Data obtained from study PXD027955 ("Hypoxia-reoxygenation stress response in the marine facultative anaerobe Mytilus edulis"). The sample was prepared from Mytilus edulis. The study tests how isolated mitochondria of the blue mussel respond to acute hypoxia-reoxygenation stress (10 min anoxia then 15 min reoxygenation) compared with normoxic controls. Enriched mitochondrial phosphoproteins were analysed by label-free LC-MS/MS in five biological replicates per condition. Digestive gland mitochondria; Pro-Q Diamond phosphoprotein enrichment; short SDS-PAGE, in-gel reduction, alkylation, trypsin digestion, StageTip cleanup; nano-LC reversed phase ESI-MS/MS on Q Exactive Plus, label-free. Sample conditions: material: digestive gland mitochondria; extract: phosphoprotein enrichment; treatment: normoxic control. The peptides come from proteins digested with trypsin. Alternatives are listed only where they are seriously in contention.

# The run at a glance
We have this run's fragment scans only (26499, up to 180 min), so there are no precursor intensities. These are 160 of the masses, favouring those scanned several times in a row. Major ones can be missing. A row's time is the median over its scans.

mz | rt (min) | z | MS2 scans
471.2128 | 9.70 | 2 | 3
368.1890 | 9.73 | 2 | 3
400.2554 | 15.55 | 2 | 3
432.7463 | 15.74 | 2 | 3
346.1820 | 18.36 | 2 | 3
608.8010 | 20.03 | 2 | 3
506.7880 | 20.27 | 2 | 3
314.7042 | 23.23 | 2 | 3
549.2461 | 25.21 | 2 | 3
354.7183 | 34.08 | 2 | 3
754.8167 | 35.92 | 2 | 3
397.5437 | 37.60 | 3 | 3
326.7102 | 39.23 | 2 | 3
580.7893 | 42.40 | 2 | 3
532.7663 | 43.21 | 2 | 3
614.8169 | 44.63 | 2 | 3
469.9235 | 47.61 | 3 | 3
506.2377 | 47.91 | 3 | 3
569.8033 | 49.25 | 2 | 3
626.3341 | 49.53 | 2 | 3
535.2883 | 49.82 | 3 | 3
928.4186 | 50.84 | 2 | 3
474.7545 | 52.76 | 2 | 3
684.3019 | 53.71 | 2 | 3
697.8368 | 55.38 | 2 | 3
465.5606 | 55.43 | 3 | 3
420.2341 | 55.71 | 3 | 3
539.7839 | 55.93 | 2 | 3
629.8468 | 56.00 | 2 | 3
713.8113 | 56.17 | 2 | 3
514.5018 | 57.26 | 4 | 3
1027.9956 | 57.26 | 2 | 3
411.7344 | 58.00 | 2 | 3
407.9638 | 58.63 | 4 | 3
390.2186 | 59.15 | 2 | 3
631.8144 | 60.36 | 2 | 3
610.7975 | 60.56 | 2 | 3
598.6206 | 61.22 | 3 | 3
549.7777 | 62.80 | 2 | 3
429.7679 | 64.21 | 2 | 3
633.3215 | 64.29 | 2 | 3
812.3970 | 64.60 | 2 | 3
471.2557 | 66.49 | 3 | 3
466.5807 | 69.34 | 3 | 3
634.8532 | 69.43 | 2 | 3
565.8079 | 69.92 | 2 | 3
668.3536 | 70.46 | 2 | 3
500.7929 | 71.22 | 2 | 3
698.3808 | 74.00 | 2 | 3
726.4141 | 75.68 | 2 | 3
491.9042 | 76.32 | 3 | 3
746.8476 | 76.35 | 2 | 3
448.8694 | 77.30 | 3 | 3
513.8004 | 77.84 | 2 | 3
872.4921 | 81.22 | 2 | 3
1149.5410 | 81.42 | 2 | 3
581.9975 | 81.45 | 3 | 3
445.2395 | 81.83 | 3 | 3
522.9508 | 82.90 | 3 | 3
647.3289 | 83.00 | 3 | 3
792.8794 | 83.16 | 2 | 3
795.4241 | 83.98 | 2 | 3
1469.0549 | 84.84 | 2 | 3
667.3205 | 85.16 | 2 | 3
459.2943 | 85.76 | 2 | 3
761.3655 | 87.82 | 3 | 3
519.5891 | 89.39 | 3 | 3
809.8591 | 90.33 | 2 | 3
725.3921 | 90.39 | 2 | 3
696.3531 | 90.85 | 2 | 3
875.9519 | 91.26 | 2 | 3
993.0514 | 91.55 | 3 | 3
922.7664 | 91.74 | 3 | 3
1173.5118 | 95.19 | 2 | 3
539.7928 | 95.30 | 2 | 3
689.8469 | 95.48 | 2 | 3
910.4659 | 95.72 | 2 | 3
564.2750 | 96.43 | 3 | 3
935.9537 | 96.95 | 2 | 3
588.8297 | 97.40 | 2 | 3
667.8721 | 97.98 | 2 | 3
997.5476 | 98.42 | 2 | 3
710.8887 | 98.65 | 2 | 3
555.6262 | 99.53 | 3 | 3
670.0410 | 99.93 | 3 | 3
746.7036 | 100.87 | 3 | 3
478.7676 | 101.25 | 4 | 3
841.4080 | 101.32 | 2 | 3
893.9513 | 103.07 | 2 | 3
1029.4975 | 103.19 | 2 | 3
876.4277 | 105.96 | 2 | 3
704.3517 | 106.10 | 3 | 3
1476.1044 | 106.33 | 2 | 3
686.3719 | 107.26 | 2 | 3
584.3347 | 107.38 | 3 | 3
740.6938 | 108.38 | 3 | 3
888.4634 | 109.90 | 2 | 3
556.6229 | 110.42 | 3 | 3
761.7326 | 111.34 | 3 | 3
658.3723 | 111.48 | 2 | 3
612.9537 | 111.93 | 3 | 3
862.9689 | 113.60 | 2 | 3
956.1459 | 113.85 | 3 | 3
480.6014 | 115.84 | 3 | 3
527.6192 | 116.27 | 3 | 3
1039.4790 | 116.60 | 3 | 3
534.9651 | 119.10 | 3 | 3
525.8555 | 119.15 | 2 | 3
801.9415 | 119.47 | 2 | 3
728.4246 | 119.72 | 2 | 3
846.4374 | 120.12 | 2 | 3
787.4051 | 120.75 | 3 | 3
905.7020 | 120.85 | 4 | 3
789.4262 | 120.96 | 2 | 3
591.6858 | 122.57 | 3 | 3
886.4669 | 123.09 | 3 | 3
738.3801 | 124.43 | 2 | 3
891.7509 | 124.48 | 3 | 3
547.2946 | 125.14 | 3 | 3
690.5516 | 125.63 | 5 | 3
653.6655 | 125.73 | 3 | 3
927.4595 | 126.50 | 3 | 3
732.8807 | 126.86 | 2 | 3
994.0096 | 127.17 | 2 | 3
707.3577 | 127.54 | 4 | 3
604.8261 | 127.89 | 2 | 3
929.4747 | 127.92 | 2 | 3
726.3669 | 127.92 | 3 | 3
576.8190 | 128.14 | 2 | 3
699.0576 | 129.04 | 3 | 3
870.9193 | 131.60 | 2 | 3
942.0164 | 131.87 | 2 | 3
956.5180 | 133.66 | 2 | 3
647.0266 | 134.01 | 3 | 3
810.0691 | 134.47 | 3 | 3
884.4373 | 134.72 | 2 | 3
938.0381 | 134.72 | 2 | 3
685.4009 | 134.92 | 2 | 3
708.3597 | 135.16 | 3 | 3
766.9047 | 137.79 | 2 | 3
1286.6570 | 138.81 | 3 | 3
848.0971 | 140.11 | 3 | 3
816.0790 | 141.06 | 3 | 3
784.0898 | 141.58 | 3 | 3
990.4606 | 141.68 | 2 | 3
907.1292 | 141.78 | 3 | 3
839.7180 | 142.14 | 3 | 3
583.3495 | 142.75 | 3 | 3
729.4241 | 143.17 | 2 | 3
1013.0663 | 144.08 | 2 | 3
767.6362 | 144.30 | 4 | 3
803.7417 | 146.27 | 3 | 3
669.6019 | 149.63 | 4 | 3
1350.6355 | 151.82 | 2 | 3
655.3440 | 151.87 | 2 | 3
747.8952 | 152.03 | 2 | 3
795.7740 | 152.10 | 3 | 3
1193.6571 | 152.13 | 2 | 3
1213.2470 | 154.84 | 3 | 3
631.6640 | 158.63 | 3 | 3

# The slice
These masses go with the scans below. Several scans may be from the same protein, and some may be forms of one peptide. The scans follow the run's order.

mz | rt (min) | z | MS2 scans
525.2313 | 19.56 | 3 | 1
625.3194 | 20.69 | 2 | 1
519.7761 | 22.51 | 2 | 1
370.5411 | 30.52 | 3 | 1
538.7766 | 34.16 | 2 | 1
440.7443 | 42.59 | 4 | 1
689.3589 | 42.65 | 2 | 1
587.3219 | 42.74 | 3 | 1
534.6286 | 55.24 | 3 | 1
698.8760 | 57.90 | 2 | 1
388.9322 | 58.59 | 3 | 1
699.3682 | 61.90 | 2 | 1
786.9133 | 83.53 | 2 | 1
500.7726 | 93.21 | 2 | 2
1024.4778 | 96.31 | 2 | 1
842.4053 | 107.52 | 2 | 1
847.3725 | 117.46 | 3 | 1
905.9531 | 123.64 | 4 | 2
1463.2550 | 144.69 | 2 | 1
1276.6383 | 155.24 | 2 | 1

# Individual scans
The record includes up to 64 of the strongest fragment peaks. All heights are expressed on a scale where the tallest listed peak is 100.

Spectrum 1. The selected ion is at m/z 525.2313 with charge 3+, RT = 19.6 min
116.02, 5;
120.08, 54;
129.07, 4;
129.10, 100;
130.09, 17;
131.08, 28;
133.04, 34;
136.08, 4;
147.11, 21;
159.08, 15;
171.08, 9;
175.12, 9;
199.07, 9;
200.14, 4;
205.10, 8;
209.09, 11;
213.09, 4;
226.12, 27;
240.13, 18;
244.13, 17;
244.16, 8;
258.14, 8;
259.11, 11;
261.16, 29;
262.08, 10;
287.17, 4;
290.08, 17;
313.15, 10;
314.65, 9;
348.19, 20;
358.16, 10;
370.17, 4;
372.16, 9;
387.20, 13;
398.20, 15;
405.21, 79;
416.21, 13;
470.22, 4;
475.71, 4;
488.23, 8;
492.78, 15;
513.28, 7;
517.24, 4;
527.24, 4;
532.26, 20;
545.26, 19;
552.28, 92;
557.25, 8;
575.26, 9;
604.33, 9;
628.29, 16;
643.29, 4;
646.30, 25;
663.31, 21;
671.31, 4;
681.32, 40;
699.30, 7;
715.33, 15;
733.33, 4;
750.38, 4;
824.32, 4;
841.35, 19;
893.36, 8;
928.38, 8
Explained peaks:
m/z 147.11: y(1) +K
m/z 261.16: y(2) +N
m/z 131.08: y(2) 2+
m/z 348.19: y(3) +S
m/z 405.21: y(4) +G
m/z 552.28: y(5) +F
m/z 681.32: y(6) +E
m/z 841.35: y(7) +C(cam)
m/z 928.38: y(8) +S
m/z 159.08: b(2) +SA
m/z 287.17: b(3) +K
m/z 416.21: b(4) +E
m/z 545.26: b(5) +E
m/z 646.30: b(6) +T
m/z 733.33: b(7) +S
m/z 893.36: b(8) +C(cam)
m/z 129.10: y(1)-H2O
m/z 130.09: y(1)-NH3
m/z 244.13: y(2)-NH3
m/z 387.20: y(4)-H2O
m/z 663.31: y(6)-H2O
m/z 824.32: y(7)-NH3
m/z 699.30: y(12)-H2O 2+
m/z 398.20: b(4)-H2O
m/z 527.24: b(5)-H2O
m/z 314.65: b(6)-H2O 2+
m/z 715.33: b(7)-H2O
m/z 358.16: b(7)-H2O 2+
m/z 200.14: int AK
m/z 205.10: int FG
m/z 240.13: int KE-H2O
m/z 258.14: int KE
m/z 262.08: int C(cam)E-CO
m/z 290.08: int C(cam)E
m/z 488.23: int KEET
m/z 120.08: immonium F
m/z 133.04: immonium C(cam)
Sequence: SAKEETSC(cam)EFGSNK
Certainty: 0.99

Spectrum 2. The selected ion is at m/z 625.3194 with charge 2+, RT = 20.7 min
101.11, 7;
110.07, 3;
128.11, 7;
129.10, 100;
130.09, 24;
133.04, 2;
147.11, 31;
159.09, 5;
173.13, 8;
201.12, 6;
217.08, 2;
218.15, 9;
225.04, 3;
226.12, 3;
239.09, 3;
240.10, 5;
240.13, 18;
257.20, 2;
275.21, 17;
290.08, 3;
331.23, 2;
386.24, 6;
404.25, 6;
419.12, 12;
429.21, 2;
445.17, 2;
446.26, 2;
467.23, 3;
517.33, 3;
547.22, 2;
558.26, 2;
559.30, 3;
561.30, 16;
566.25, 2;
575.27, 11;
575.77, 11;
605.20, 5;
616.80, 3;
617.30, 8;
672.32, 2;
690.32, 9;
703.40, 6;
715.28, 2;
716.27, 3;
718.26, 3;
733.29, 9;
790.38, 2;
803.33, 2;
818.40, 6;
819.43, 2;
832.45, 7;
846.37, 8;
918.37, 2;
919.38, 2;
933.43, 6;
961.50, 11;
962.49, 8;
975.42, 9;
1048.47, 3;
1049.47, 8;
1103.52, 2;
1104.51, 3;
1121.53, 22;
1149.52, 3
Explained peaks:
m/z 147.11: y(1) +K
m/z 275.21: y(2) +K
m/z 404.25: y(3) +E
m/z 517.33: y(4) +I
m/z 703.40: y(5) +W
m/z 832.45: y(6) +E
m/z 961.50: y(7) +E
m/z 1121.53: y(8) +C(cam)
m/z 547.22: b(4)
m/z 733.29: b(5) +W
m/z 846.37: b(6) +I
m/z 975.42: b(7) +E
m/z 1103.52: b(8) +K
m/z 129.10: y(1)-H2O
m/z 130.09: y(1)-NH3
m/z 257.20: y(2)-H2O
m/z 386.24: y(3)-H2O
m/z 1104.51: y(8)-NH3
m/z 715.28: b(5)-H2O
m/z 716.27: b(5)-NH3
m/z 101.11: a(1)
m/z 616.80: parent-NH3 2+
m/z 419.12: int C(cam)EE
m/z 429.21: int EWI
m/z 445.17: int EEW
m/z 558.26: int EEWI
m/z 605.20: int C(cam)EEW
m/z 133.04: immonium C(cam)
m/z 159.09: immonium W
Sequence: KC(cam)EEWIEKK
Certainty: 0.90
Probable co-eluting peptide: VTDDKEDDLAK, charge 2, m/z 624.80; its peaks: b(2) 201.12, y(2) 218.15, y(3) 331.23, y(4) 446.26, b(8) 918.37, y(9) 1048.47, y(10) 1149.52

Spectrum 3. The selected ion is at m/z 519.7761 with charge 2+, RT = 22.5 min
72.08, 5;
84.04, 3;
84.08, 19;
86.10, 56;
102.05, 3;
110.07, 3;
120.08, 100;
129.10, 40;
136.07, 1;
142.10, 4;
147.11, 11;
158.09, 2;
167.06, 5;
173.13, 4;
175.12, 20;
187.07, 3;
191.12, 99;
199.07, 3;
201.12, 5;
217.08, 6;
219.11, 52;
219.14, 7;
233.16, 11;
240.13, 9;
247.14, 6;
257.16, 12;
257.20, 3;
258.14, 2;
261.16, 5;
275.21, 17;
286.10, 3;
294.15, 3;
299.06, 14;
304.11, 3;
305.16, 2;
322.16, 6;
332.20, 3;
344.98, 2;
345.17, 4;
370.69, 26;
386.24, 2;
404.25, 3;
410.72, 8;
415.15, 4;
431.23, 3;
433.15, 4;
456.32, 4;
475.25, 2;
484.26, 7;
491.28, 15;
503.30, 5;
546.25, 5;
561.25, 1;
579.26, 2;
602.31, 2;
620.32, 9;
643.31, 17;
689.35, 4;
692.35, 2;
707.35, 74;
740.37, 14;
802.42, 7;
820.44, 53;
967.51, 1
Explained peaks:
m/z 147.11: y(1) +K
m/z 275.21: y(2) +K
m/z 404.25: y(3) +E
m/z 491.28: y(4) +S
m/z 620.32: y(5) +E
m/z 707.35: y(6) +S
m/z 820.44: y(7) +L
m/z 410.72: y(7) 2+
m/z 967.51: y(8) +F
m/z 484.26: y(8) 2+
m/z 219.11: b(2) +AF
m/z 332.20: b(3) +L
m/z 129.10: y(1)-H2O
m/z 257.20: y(2)-H2O
m/z 386.24: y(3)-H2O
m/z 602.31: y(5)-H2O
m/z 689.35: y(6)-H2O
m/z 345.17: y(6)-H2O 2+
m/z 802.42: y(7)-H2O
m/z 475.25: y(8)-H2O 2+
m/z 191.12: a(2)
m/z 173.13: int LS-CO
m/z 199.07: int SE-H2O
m/z 201.12: int LS
m/z 217.08: int SE
m/z 233.16: int FL-CO
m/z 240.13: int EK-H2O
m/z 258.14: int EK
m/z 261.16: int FL
m/z 286.10: int SES-H2O
m/z 304.11: int SES
m/z 433.15: int SESE
m/z 84.04: immonium E-H2O
m/z 84.08: immonium K-NH3
m/z 86.10: immonium L/I
m/z 102.05: immonium E
m/z 120.08: immonium F
Sequence: AFLSESEKK
Certainty: 0.99

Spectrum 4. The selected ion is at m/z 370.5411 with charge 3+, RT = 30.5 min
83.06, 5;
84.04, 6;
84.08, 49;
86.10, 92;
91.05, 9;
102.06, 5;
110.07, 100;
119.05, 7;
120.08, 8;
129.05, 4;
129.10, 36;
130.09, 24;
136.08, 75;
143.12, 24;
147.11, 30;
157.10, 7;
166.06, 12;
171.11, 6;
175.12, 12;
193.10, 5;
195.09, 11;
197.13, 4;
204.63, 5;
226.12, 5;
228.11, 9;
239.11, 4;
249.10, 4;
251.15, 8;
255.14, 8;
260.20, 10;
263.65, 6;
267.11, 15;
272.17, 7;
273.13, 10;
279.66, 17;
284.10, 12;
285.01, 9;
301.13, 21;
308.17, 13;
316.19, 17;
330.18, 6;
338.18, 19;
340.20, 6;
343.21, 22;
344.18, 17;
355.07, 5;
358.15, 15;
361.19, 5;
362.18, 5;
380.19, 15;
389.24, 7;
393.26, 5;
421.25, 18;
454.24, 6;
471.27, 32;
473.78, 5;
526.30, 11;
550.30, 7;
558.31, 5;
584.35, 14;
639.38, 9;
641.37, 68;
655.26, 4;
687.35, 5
Explained peaks:
m/z 147.11: y(1) +K
m/z 260.20: y(2) +I
m/z 389.24: y(3) +E
m/z 526.30: y(4) +H
m/z 263.65: y(4) 2+
m/z 639.38: y(5) +L
m/z 473.78: y(8) 2+ +HGI
m/z 316.19: y(8) 3+
m/z 301.13: b(2) +YH
m/z 358.15: b(3) +G
m/z 361.19: b(6) 2+ +ILH
m/z 129.10: y(1)-H2O
m/z 130.09: y(1)-NH3
m/z 273.13: a(2)
m/z 143.12: int GI-CO
m/z 171.11: int GI
m/z 195.09: int HG
m/z 239.11: int HE-CO
m/z 249.10: int HE-H2O
m/z 251.15: int LH
m/z 267.11: int HE
m/z 308.17: int HGI
m/z 362.18: int LHE-H2O
m/z 380.19: int LHE
m/z 421.25: int HGIL
m/z 84.04: immonium E-H2O
m/z 84.08: immonium K-NH3
m/z 86.10: immonium L/I
m/z 102.06: immonium E
m/z 110.07: immonium H
m/z 136.08: immonium Y
Sequence: YHGILHEIK
Certainty: 0.99
Probable co-eluting peptide: VGLQAPR, charge 2, m/z 370.72; its peaks: b(2) 157.10, y(1) 175.12, y(2) 272.17, y(3) 343.21, y(4) 471.27, y(5) 584.35, y(6) 641.37

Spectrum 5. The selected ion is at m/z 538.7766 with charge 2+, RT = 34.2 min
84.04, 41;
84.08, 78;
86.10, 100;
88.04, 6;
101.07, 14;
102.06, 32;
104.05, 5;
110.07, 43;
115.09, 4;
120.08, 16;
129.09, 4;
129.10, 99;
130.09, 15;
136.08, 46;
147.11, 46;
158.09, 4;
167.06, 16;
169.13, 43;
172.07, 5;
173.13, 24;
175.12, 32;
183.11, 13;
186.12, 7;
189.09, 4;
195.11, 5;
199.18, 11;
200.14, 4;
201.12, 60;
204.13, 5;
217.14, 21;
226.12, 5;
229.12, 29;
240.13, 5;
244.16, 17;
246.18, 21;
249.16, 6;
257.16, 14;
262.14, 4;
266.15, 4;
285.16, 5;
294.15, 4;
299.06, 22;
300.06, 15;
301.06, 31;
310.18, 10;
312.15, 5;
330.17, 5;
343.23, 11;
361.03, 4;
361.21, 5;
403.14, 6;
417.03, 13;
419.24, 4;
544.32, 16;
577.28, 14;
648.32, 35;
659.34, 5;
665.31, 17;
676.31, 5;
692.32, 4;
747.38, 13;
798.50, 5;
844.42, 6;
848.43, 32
Explained peaks:
m/z 147.11: y(1) +K
m/z 246.18: y(2) +V
m/z 361.21: y(3) +D
m/z 577.28: y(5) +TD
m/z 648.32: y(6) +A
m/z 747.38: y(7) +V
m/z 848.43: y(8) +T
m/z 229.12: b(2) +VE
m/z 330.17: b(3) +T
m/z 129.10: y(1)-H2O
m/z 130.09: y(1)-NH3
m/z 312.15: b(3)-H2O
m/z 201.12: a(2)
m/z 403.14: int ATDD
m/z 84.04: immonium E-H2O
m/z 84.08: immonium K-NH3
m/z 88.04: immonium D
m/z 102.06: immonium E
Sequence: VETVATDDVK
Certainty: 0.99

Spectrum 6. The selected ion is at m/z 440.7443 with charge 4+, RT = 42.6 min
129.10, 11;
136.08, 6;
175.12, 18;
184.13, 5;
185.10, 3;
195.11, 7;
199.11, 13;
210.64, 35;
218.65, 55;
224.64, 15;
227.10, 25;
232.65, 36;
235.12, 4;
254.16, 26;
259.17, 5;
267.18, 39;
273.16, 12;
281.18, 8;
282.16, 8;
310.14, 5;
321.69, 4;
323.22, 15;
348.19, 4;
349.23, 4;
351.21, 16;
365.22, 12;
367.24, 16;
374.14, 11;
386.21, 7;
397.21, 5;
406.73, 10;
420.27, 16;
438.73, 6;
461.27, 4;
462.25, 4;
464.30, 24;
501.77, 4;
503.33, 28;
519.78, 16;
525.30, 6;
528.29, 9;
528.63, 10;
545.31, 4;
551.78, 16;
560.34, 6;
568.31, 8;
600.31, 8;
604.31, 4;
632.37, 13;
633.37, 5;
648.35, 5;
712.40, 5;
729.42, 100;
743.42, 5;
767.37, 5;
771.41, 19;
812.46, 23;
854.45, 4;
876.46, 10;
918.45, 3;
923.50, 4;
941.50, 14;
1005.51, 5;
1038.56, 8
Explained peaks:
m/z 175.12: y(1) +R
m/z 503.33: y(4) +SLK
m/z 632.37: y(5) +E
m/z 729.42: y(6) +P
m/z 365.22: y(6) 2+
m/z 876.46: y(7) +M(ox)
m/z 438.73: y(7) 2+
m/z 1005.51: y(8) +E
m/z 551.78: y(9) 2+ +P
m/z 600.31: y(10) 2+ +P
m/z 367.24: b(3) +LPR
m/z 184.13: b(3) 2+
m/z 464.30: b(4) +P
m/z 232.65: b(4) 2+
m/z 281.18: b(5) 2+ +P
m/z 712.40: y(6)-NH3
m/z 812.46: y(7)-CH4SO
m/z 406.73: y(7)-CH4SO 2+
m/z 941.50: y(8)-CH4SO
m/z 1038.56: y(9)-CH4SO
m/z 519.78: y(9)-CH4SO 2+
m/z 568.31: y(10)-CH4SO 2+
m/z 349.23: b(3)-H2O
m/z 351.21: int PRP
m/z 374.14: int PEM(ox)
Sequence: LPRPPPPEM(ox)PESLKR
Certainty: 0.99

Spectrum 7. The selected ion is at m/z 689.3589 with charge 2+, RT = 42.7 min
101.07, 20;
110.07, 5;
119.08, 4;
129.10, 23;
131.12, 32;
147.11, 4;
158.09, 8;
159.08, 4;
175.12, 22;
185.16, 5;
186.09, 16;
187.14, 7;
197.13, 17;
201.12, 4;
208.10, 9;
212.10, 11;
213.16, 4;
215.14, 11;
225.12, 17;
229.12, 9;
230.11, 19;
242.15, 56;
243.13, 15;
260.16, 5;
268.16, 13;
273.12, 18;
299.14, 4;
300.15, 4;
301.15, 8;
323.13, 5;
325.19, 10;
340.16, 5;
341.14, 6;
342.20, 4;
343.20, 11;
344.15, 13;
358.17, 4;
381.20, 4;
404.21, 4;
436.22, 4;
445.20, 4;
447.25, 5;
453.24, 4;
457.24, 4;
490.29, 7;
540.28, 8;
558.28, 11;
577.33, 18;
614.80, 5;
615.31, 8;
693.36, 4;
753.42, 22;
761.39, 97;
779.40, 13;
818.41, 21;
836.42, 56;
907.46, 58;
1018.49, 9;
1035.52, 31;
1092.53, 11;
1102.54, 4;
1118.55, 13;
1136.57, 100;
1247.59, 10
Explained peaks:
m/z 175.12: y(1) +R
m/z 577.33: y(5)
m/z 779.40: y(6) +W(ox)
m/z 836.42: y(7) +G
m/z 907.46: y(8) +A
m/z 1035.52: y(9) +Q
m/z 1136.57: y(10) +T
m/z 242.15: b(2) +IQ
m/z 343.20: b(3) +T
m/z 158.09: y(1)-NH3
m/z 761.39: y(6)-H2O
m/z 381.20: y(6)-H2O 2+
m/z 818.41: y(7)-H2O
m/z 1018.49: y(9)-NH3
m/z 1118.55: y(10)-H2O
m/z 1247.59: y(11)-NH3
m/z 225.12: b(2)-NH3
m/z 325.19: b(3)-H2O
m/z 453.24: b(4)-H2O
m/z 187.14: int TL-CO
m/z 197.13: int TL-H2O
m/z 212.10: int QT-H2O
m/z 215.14: int TL
m/z 230.11: int QT
m/z 301.15: int TQA
m/z 340.16: int QTQ-H2O
m/z 358.17: int QTQ
m/z 101.07: immonium Q
Sequence: IQTQAGW(ox)STTLR
Certainty: 0.75

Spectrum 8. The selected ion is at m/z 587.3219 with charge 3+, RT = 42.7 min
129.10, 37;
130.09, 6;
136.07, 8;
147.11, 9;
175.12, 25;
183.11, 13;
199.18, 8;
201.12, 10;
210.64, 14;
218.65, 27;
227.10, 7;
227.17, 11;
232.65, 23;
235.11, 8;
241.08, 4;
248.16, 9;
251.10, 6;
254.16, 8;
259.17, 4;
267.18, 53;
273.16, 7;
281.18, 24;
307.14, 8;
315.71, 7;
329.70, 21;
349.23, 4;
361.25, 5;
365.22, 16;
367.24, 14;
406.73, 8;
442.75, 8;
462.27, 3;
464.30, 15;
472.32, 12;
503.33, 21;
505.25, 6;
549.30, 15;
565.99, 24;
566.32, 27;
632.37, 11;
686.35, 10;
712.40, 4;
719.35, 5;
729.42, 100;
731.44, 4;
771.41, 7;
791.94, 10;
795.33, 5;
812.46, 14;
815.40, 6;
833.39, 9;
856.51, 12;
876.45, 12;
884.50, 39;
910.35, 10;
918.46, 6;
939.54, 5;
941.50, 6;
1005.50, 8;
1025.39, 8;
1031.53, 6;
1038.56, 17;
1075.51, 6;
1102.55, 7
The same neutral mass as scan 6, at another charge and at about the same time. Recurring here: that scan's b(5) 2+, y(1), y(4), y(5), y(6), y(6) 2+, y(7) and y(8).
Explained peaks:
m/z 175.12: y(1) +R
m/z 503.33: y(4) +SLK
m/z 632.37: y(5) +E
m/z 729.42: y(6) +P
m/z 365.22: y(6) 2+
m/z 876.45: y(7) +M(ox)
m/z 1005.50: y(8) +E
m/z 1102.55: y(9) +P
m/z 367.24: b(3) +LPR
m/z 464.30: b(4) +P
m/z 232.65: b(4) 2+
m/z 281.18: b(5) 2+ +P
m/z 329.70: b(6) 2+ +P
m/z 884.50: b(8) +PE
m/z 442.75: b(8) 2+
m/z 1031.53: b(9) +M(ox)
m/z 712.40: y(6)-NH3
m/z 812.46: y(7)-CH4SO
m/z 941.50: y(8)-CH4SO
m/z 1038.56: y(9)-CH4SO
m/z 349.23: b(3)-H2O
m/z 856.51: a(8)
m/z 565.99: parent-CH4SO 3+
m/z 183.11: int SL-H2O
m/z 201.12: int SL
m/z 227.10: int PE
m/z 254.16: int PR
m/z 566.32: parent-CH4SO 3+ 13C
Sequence: LPRPPPPEM(ox)PESLKR
Certainty: 0.99

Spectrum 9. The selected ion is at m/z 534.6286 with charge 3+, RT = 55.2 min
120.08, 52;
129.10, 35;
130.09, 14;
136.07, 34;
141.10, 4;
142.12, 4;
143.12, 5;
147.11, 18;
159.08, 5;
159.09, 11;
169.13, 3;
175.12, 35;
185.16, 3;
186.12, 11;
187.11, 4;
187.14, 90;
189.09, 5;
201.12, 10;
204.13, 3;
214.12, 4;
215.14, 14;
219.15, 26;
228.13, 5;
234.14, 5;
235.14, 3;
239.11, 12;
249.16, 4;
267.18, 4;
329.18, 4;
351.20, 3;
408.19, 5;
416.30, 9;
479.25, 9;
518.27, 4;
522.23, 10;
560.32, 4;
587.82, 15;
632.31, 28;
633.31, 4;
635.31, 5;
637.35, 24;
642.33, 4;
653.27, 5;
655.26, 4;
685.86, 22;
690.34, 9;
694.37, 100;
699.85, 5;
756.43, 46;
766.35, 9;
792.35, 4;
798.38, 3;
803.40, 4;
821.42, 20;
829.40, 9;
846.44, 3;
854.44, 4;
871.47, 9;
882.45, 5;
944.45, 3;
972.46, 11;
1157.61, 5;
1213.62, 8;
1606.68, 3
Explained peaks:
m/z 175.12: y(1) +R
m/z 416.30: y(3) +IK
m/z 756.43: y(6) +PNE
m/z 871.47: y(7) +D
m/z 587.82: y(9) 2+ +FR
m/z 637.35: y(10) 2+ +V
m/z 694.37: y(11) 2+ +N
m/z 215.14: b(2) +TI
m/z 329.18: b(3) +N
m/z 846.44: b(7)
m/z 854.44: y(7)-NH3
m/z 1157.61: y(9)-NH3
m/z 685.86: y(11)-NH3 2+
m/z 187.14: a(2)
m/z 186.12: int NV-CO
m/z 214.12: int NV
m/z 228.13: int IN
m/z 518.27: int VFRD
m/z 120.08: immonium F
Sequence: TINVFRDPNEIKR
Certainty: 0.99

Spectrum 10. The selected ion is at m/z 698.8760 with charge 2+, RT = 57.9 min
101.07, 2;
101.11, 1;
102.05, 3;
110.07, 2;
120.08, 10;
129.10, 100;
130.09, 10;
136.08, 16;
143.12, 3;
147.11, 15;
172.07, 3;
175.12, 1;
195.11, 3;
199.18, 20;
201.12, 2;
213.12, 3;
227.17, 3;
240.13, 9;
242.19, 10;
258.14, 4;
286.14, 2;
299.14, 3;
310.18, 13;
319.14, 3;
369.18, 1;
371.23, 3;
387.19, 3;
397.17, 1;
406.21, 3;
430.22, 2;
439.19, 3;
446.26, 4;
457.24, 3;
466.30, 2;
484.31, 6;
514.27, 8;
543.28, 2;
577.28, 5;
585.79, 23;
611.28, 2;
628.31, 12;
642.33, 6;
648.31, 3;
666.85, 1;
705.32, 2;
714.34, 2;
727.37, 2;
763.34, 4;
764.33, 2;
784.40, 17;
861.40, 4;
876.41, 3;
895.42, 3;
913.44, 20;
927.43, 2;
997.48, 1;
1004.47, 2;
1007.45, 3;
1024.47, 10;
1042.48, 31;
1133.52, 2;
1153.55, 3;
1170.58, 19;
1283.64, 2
Explained peaks:
m/z 147.11: y(1) +K
m/z 310.18: y(2) +Y
m/z 457.24: y(3) +F
m/z 514.27: y(4) +G
m/z 628.31: y(5) +N
m/z 727.37: y(6) +V
m/z 784.40: y(7) +G
m/z 913.44: y(8) +E
m/z 1042.48: y(9) +E
m/z 1170.58: y(10) +K
m/z 585.79: y(10) 2+
m/z 642.33: y(11) 2+ +L
m/z 227.17: b(2) +IL
m/z 484.31: b(4) +KE
m/z 129.10: y(1)-H2O
m/z 130.09: y(1)-NH3
m/z 611.28: y(5)-NH3
m/z 895.42: y(8)-H2O
m/z 1024.47: y(9)-H2O
m/z 1153.55: y(10)-NH3
m/z 577.28: y(10)-NH3 2+
m/z 466.30: b(4)-H2O
m/z 199.18: a(2)
m/z 172.07: int NG
m/z 240.13: int KE-H2O
m/z 242.19: int LK
m/z 258.14: int KE
m/z 286.14: int EGV
m/z 319.14: int NGF
m/z 369.18: int KEE-H2O
m/z 371.23: int LKE
m/z 387.19: int KEE
m/z 101.11: immonium K
m/z 102.05: immonium E
m/z 120.08: immonium F
m/z 136.08: immonium Y
Sequence: ILKEEGVNGFYK
Certainty: 0.99

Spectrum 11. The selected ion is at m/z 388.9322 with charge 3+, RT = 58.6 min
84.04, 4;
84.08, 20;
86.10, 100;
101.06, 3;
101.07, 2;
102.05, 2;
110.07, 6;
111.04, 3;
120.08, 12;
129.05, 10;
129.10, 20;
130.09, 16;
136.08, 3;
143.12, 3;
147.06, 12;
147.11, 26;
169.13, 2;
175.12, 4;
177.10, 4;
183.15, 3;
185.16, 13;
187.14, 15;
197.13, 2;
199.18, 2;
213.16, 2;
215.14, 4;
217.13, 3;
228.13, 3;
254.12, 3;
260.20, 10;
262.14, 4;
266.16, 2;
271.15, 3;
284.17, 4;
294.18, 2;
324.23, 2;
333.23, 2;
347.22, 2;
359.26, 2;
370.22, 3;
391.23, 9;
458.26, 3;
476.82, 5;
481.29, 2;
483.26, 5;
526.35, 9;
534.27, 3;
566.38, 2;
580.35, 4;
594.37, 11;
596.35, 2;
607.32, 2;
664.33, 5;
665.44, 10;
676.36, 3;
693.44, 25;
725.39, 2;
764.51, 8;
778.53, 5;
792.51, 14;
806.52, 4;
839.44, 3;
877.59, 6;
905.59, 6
Explained peaks:
m/z 147.11: y(1) +K
m/z 260.20: y(2) +L
m/z 359.26: y(3) +V
m/z 476.82: y(8) 2+
m/z 526.35: y(9) 2+ +V
m/z 213.16: b(2) +IV
m/z 580.35: b(5) +NRP
m/z 693.44: b(6) +L
m/z 347.22: b(6) 2+
m/z 806.52: b(7) +L
m/z 905.59: b(8) +V
m/z 129.10: y(1)-H2O
m/z 130.09: y(1)-NH3
m/z 185.16: a(2)
m/z 665.44: a(6)
m/z 778.53: a(7)
m/z 271.15: int NR
m/z 324.23: int PLL
m/z 370.22: int VNR
m/z 481.29: int NRPL
m/z 84.08: immonium K-NH3
m/z 86.10: immonium L/I
Sequence: IVNRPLLVLK
Certainty: 0.99

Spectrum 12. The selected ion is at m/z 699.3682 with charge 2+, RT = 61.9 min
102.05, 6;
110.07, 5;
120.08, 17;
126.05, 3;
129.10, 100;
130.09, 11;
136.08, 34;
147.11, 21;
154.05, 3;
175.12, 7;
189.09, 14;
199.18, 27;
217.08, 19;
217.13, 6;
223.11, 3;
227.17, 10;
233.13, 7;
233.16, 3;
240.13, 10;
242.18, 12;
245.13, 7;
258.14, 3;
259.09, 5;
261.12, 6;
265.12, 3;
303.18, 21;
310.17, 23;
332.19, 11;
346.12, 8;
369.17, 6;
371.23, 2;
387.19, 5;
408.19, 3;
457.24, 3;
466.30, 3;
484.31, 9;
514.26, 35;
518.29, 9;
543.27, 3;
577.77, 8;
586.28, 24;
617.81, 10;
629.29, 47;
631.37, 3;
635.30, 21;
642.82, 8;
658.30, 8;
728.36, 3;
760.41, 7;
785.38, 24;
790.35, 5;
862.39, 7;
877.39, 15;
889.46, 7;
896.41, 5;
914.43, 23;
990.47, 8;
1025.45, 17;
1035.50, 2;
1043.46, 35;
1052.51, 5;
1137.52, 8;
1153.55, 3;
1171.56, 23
Compared with scan 10, the neutral mass is about 0.98 Da heavier. Shared peaks include scan 10's b(2), b(4), y(1), y(2), y(3) and y(4). Shifted by that mass: that scan's y(5) to 629.29, y(6) to 728.36, y(7) to 785.38, y(8) to 914.43, y(9) to 1043.46.
Explained peaks:
m/z 147.11: y(1) +K
m/z 310.17: y(2) +Y
m/z 457.24: y(3) +F
m/z 514.26: y(4) +G
m/z 629.29: y(5) +N(deam)
m/z 728.36: y(6) +V
m/z 785.38: y(7) +G
m/z 914.43: y(8) +E
m/z 1043.46: y(9) +E
m/z 1171.56: y(10) +K
m/z 586.28: y(10) 2+
m/z 642.82: y(11) 2+ +L
m/z 227.17: b(2) +IL
m/z 484.31: b(4) +KE
m/z 129.10: y(1)-H2O
m/z 130.09: y(1)-NH3
m/z 896.41: y(8)-H2O
m/z 1025.45: y(9)-H2O
m/z 1153.55: y(10)-H2O
m/z 577.77: y(10)-NH3 2+
m/z 466.30: b(4)-H2O
m/z 617.81: b(11)-NH3 2+
m/z 199.18: a(2)
m/z 240.13: int KE-H2O
m/z 242.18: int LK
m/z 258.14: int KE
m/z 259.09: int EE
m/z 369.17: int KEE-H2O
m/z 371.23: int LKE
m/z 387.19: int KEE
m/z 102.05: immonium E
m/z 120.08: immonium F
m/z 136.08: immonium Y
Sequence: ILKEEGVN(deam)GFYK
Certainty: 0.99

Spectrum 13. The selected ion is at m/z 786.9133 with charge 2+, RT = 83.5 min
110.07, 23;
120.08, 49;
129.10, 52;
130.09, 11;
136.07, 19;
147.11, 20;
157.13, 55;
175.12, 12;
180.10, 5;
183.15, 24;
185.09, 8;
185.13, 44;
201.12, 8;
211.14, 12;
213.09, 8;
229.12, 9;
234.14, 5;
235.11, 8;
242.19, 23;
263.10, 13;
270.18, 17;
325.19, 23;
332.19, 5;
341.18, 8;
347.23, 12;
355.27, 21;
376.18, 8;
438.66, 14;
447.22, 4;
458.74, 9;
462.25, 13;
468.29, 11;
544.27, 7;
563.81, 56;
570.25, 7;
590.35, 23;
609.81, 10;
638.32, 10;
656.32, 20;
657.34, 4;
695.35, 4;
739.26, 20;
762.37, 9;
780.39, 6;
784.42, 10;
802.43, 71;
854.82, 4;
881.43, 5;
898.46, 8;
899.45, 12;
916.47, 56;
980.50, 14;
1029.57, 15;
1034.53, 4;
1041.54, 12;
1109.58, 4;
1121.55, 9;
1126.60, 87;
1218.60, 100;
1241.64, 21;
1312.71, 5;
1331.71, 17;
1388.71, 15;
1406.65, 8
Explained peaks:
m/z 147.11: y(1) +K
m/z 347.23: y(3) +TV
m/z 462.25: y(4) +D
m/z 590.35: y(5) +K
m/z 802.43: y(7) +PD
m/z 916.47: y(8) +N
m/z 458.74: y(8) 2+
m/z 1126.60: y(10) +PI
m/z 563.81: y(10) 2+
m/z 1241.64: y(11) +D
m/z 1388.71: y(12) +F
m/z 185.13: b(2) +AL
m/z 332.19: b(3) +F
m/z 447.22: b(4) +D
m/z 544.27: b(5) +P
m/z 129.10: y(1)-H2O
m/z 130.09: y(1)-NH3
m/z 784.42: y(7)-H2O
m/z 898.46: y(8)-H2O
m/z 899.45: y(8)-NH3
m/z 1109.58: y(10)-NH3
m/z 157.13: a(2)
m/z 183.15: int PI-CO
m/z 185.09: int DP-CO
m/z 201.12: int TV
m/z 211.14: int PI
m/z 213.09: int DP
m/z 235.11: int FD-CO
m/z 263.10: int FD
m/z 325.19: int PIN
m/z 341.18: int PDK
m/z 376.18: int LFD
m/z 656.32: int PDKDTV
m/z 120.08: immonium F
Sequence: ALFDPINPDKDTVK
Certainty: 0.99

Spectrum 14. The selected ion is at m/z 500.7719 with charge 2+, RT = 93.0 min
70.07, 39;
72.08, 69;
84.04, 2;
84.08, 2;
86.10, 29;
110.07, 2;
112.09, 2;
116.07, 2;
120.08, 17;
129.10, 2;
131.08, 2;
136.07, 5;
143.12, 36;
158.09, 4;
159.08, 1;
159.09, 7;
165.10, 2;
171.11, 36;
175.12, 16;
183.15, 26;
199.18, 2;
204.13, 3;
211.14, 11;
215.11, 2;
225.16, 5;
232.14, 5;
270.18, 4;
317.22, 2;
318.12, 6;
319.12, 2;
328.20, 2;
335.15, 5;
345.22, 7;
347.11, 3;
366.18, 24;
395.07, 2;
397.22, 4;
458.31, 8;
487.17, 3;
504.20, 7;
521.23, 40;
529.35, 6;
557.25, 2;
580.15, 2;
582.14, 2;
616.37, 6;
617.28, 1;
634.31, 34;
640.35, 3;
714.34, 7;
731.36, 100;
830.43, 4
Explained peaks:
m/z 175.12: y(1) +R
m/z 335.15: y(2) +C(cam)
m/z 521.23: y(3) +W
m/z 634.31: y(4) +L
m/z 731.36: y(5) +P
m/z 366.18: y(5) 2+
m/z 830.43: y(6) +V
m/z 171.11: b(2) +GL
m/z 270.18: b(3) +V
m/z 158.09: y(1)-NH3
m/z 318.12: y(2)-NH3
m/z 504.20: y(3)-NH3
m/z 617.28: y(4)-NH3
m/z 714.34: y(5)-NH3
m/z 143.12: a(2)
m/z 183.15: int PL-CO
m/z 211.14: int PL
m/z 319.12: int WC(cam)-CO
m/z 347.11: int WC(cam)
m/z 397.22: int PLW
m/z 557.25: int PLWC(cam)
m/z 70.07: immonium P
m/z 72.08: immonium V
m/z 86.10: immonium L/I
m/z 112.09: immonium R-NH3
m/z 159.09: immonium W
Sequence: GLVPLWC(cam)R
Certainty: 0.99

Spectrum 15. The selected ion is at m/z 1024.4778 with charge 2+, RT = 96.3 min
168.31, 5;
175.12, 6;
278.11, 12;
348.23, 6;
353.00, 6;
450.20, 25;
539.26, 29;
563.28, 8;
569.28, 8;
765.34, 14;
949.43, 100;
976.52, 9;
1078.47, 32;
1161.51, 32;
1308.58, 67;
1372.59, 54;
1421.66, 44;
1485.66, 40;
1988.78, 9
Explained peaks:
m/z 175.12: y(1) +R
m/z 539.26: y(5)
m/z 765.34: y(7) +PE
m/z 949.43: y(9) +PS
m/z 1078.47: y(10) +E
m/z 1372.59: y(12) +FM(ox)
m/z 1485.66: y(13) +I
m/z 450.20: b(4)
m/z 563.28: b(5) +I
m/z 1161.51: y(11)-CH4SO
m/z 1308.58: y(12)-CH4SO
m/z 1421.66: y(13)-CH4SO
m/z 278.11: int YN
Sequence: ATYNIIFM(ox)EPSPEGGSYR
Certainty: 0.90

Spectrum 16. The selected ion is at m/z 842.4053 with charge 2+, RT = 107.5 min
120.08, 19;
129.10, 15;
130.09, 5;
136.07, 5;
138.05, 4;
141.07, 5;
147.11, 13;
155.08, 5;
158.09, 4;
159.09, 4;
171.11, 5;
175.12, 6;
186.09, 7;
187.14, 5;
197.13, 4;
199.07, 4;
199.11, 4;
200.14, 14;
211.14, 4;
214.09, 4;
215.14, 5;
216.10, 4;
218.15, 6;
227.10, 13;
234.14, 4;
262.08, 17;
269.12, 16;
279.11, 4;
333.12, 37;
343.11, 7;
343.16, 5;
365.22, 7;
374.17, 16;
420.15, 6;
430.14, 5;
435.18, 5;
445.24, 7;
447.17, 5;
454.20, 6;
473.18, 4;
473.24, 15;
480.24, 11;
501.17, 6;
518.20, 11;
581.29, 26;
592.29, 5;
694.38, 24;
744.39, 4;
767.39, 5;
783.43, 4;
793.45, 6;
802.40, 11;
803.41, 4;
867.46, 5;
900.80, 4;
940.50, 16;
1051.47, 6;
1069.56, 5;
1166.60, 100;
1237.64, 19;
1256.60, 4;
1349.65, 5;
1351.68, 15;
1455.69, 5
Explained peaks:
m/z 147.11: y(1) +K
m/z 218.15: y(2) +A
m/z 365.22: y(3) +F
m/z 480.24: y(4) +D
m/z 581.29: y(5) +T
m/z 694.38: y(6) +L
m/z 793.45: y(7) +V
m/z 940.50: y(8) +F
m/z 1069.56: y(9) +E
m/z 1166.60: y(10) +P
m/z 1237.64: y(11) +A
m/z 1351.68: y(12) +N
m/z 186.09: b(2) +NA
m/z 333.12: b(3) +M(ox)
m/z 447.17: b(4) +N
m/z 518.20: b(5) +A
m/z 129.10: y(1)-H2O
m/z 130.09: y(1)-NH3
m/z 200.14: y(2)-H2O
m/z 269.12: b(3)-CH4SO
m/z 430.14: b(4)-NH3
m/z 454.20: b(5)-CH4SO
m/z 501.17: b(5)-NH3
m/z 158.09: a(2)
m/z 187.14: int LT-CO
m/z 197.13: int LT-H2O
m/z 199.11: int PE-CO
m/z 215.14: int LT
m/z 227.10: int PE
m/z 262.08: int M(ox)N
m/z 374.17: int PEF
m/z 473.24: int PEFV
m/z 120.08: immonium F
Sequence: NAM(ox)NAPEFVLTDFAK
Certainty: 0.99

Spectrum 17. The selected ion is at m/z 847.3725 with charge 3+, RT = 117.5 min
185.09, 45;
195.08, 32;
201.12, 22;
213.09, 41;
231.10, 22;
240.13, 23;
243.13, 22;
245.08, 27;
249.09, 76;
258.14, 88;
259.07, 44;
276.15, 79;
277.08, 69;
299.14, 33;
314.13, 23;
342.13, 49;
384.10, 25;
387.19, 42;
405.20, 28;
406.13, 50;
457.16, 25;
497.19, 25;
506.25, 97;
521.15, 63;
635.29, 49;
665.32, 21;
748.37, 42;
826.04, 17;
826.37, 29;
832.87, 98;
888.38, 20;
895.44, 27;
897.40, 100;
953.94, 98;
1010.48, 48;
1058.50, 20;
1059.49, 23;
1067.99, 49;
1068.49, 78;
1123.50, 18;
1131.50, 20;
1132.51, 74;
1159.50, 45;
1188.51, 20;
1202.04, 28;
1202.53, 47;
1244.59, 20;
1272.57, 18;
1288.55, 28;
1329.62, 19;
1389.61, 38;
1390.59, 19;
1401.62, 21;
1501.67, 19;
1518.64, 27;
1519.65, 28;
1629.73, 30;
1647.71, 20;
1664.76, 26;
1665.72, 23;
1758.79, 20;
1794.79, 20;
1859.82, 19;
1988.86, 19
Explained peaks:
m/z 276.15: y(2) +EK
m/z 405.20: y(3) +E
m/z 506.25: y(4) +T
m/z 635.29: y(5) +E
m/z 748.37: y(6) +L
m/z 895.44: y(7) +F
m/z 1058.50: y(8) +Y
m/z 1329.62: y(10) +RD
m/z 665.32: y(10) 2+
m/z 1664.76: y(13) +GYD
m/z 832.87: y(13) 2+
m/z 897.40: y(14) 2+ +E
m/z 953.94: y(15) 2+ +L
m/z 1010.48: y(16) 2+ +L
m/z 1067.99: y(17) 2+ +D
m/z 1132.51: y(18) 2+ +E
m/z 277.08: b(2) +M(ox)E
m/z 406.13: b(3) +E
m/z 521.15: b(4) +D
m/z 258.14: y(2)-H2O
m/z 387.19: y(3)-H2O
m/z 1647.71: y(13)-NH3
m/z 888.38: y(14)-H2O 2+
m/z 1059.49: y(17)-NH3 2+
m/z 1123.50: y(18)-H2O 2+
m/z 213.09: b(2)-CH4SO
m/z 259.07: b(2)-H2O
m/z 342.13: b(3)-CH4SO
m/z 457.16: b(4)-CH4SO
m/z 249.09: a(2)
m/z 826.04: parent-CH4SO 3+
m/z 231.10: int ET
m/z 243.13: int LE
m/z 245.08: int ED
m/z 826.37: parent-CH4SO 3+ 13C
m/z 1068.49: y(17) 2+ 13C
Sequence: M(ox)EEDLLEGYDRDYFLETEEK
Certainty: 0.99

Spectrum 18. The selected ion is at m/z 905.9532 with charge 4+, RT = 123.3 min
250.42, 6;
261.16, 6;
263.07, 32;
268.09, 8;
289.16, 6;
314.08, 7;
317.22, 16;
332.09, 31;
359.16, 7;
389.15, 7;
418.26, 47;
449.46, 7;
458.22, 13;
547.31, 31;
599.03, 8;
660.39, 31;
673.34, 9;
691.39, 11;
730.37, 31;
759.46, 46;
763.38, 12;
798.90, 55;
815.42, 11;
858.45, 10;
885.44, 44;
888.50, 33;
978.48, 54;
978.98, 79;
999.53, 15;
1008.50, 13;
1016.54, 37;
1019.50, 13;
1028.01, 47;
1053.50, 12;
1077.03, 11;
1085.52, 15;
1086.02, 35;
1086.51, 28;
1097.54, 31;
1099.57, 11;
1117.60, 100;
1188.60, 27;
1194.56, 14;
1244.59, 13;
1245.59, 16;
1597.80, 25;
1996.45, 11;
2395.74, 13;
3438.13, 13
Explained peaks: no assignments
Sequence: none found

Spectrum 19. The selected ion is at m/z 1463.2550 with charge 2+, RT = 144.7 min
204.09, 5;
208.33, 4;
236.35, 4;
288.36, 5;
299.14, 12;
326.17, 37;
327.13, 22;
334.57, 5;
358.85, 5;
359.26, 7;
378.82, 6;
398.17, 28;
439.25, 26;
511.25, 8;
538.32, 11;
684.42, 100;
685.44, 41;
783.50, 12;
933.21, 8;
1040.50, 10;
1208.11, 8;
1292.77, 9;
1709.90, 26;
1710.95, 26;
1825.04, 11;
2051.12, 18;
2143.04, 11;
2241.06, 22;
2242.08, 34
Explained peaks:
m/z 359.26: y(3) +LVK
m/z 684.42: y(6) +PLD
m/z 783.50: y(7) +V
m/z 1292.77: y(12)
m/z 1709.90: y(16)
m/z 327.13: b(2) +YY
m/z 398.17: b(3) +A
m/z 511.25: b(4) +L
m/z 2241.06: b(21)
m/z 299.14: a(2)
m/z 326.17: int PLD
m/z 439.25: int PLDL
m/z 538.32: int PLDLV
m/z 2242.08: b(21) 13C
Sequence: YYALC(cam)GFGGLLSC(cam)GITHTAVVPLDLVK picked at isotope +1
Certainty: 0.90

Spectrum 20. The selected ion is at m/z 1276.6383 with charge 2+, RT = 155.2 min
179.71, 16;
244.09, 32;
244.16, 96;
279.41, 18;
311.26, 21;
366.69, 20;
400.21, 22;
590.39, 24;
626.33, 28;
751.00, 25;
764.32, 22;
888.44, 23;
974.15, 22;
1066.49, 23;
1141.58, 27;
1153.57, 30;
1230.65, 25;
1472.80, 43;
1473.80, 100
Explained peaks:
m/z 244.16: y(2) +PK
m/z 1472.80: y(13)
m/z 244.09: b(2) +DQ
m/z 1473.80: y(13) 13C
Sequence: DQFEGLFNQPVESALQYLIDPK picked at isotope +1
Certainty: 0.55

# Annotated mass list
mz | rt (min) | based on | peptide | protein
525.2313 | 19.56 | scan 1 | SAKEETSC(cam)EFGSNK | SLC25A3 (A0A8S3VLU2)
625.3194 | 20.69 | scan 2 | KC(cam)EEWIEKK | Transmembrane protein 143 (A0A8S3SL11)
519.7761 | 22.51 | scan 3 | AFLSESEKK | Transmembrane protein 143 (A0A8S3SL11)
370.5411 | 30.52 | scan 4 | YHGILHEIK | Transmembrane protein 143 (A0A8S3SL11)
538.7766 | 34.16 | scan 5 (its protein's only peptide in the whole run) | VETVATDDVK | Resistance to inhibitors of cholinesterase protein 3 N-terminal domain-containing protein (A0A8S3Q385) (rests on one peptide)
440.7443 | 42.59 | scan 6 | LPRPPPPEM(ox)PESLKR | SLC25A3 (A0A8S3VLU2)
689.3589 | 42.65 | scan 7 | IQTQAGW(ox)STTLR (uncertain) | SLC25A3 (A0A8S3VLU2), if the peptide is right
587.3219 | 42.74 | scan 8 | LPRPPPPEM(ox)PESLKR | SLC25A3 (A0A8S3VLU2)
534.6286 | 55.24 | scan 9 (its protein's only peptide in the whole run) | TINVFRDPNEIKR | DNAI2 (A0A8S3V3F2) (rests on one peptide)
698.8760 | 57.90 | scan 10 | ILKEEGVNGFYK | SLC25A3 (A0A8S3VLU2)
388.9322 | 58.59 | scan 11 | IVNRPLLVLK | Fascin (A0A8S3TBM3)
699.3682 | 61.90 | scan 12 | ILKEEGVN(deam)GFYK | SLC25A3 (A0A8S3VLU2)
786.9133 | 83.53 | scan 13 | ALFDPINPDKDTVK | Transmembrane protein 143 (A0A8S3SL11)
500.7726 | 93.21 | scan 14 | GLVPLWC(cam)R | SLC25A3 (A0A8S3VLU2)
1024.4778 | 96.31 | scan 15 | ATYNIIFM(ox)EPSPEGGSYR | Fascin (A0A8S3TBM3)
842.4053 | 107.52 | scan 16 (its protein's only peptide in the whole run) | NAM(ox)NAPEFVLTDFAK | E1 ubiquitin-activating enzyme (A0A8S3U3H1) (rests on one peptide)
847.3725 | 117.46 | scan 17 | M(ox)EEDLLEGYDRDYFLETEEK | Transmembrane protein 143 (A0A8S3SL11)
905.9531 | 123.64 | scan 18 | unknown | -
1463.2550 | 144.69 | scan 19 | YYALC(cam)GFGGLLSC(cam)GITHTAVVPLDLVK picked at isotope +1 | SLC25A3 (A0A8S3VLU2)
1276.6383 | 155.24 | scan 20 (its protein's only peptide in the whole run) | DQFEGLFNQPVESALQYLIDPK picked at isotope +1 (uncertain) | E1 ubiquitin-activating enzyme (A0A8S3U3H1), if the peptide is right (rests on one peptide)

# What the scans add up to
- Scans 1, 6, 8, 10, 12, 14 and 19: 5 peptides of SLC25A3 (MEDL_67420, A0A8S3VLU2). These scans cover residues 94-134, 251-270 and 386-400 of its 404 residues. Scan 7 may belong here too.
- Scans 2, 3, 4, 13 and 17: 5 peptides of Transmembrane protein 143 (MEDL_32206, A0A8S3SL11). These scans cover residues 95-103, 120-142, 412-420 and 472-491 of its 505 residues.
- Scans 11 and 15: 2 peptides of Fascin (MEDL_43946, A0A8S3TBM3). These scans cover residues 385-394 and 415-432 of its 502 residues.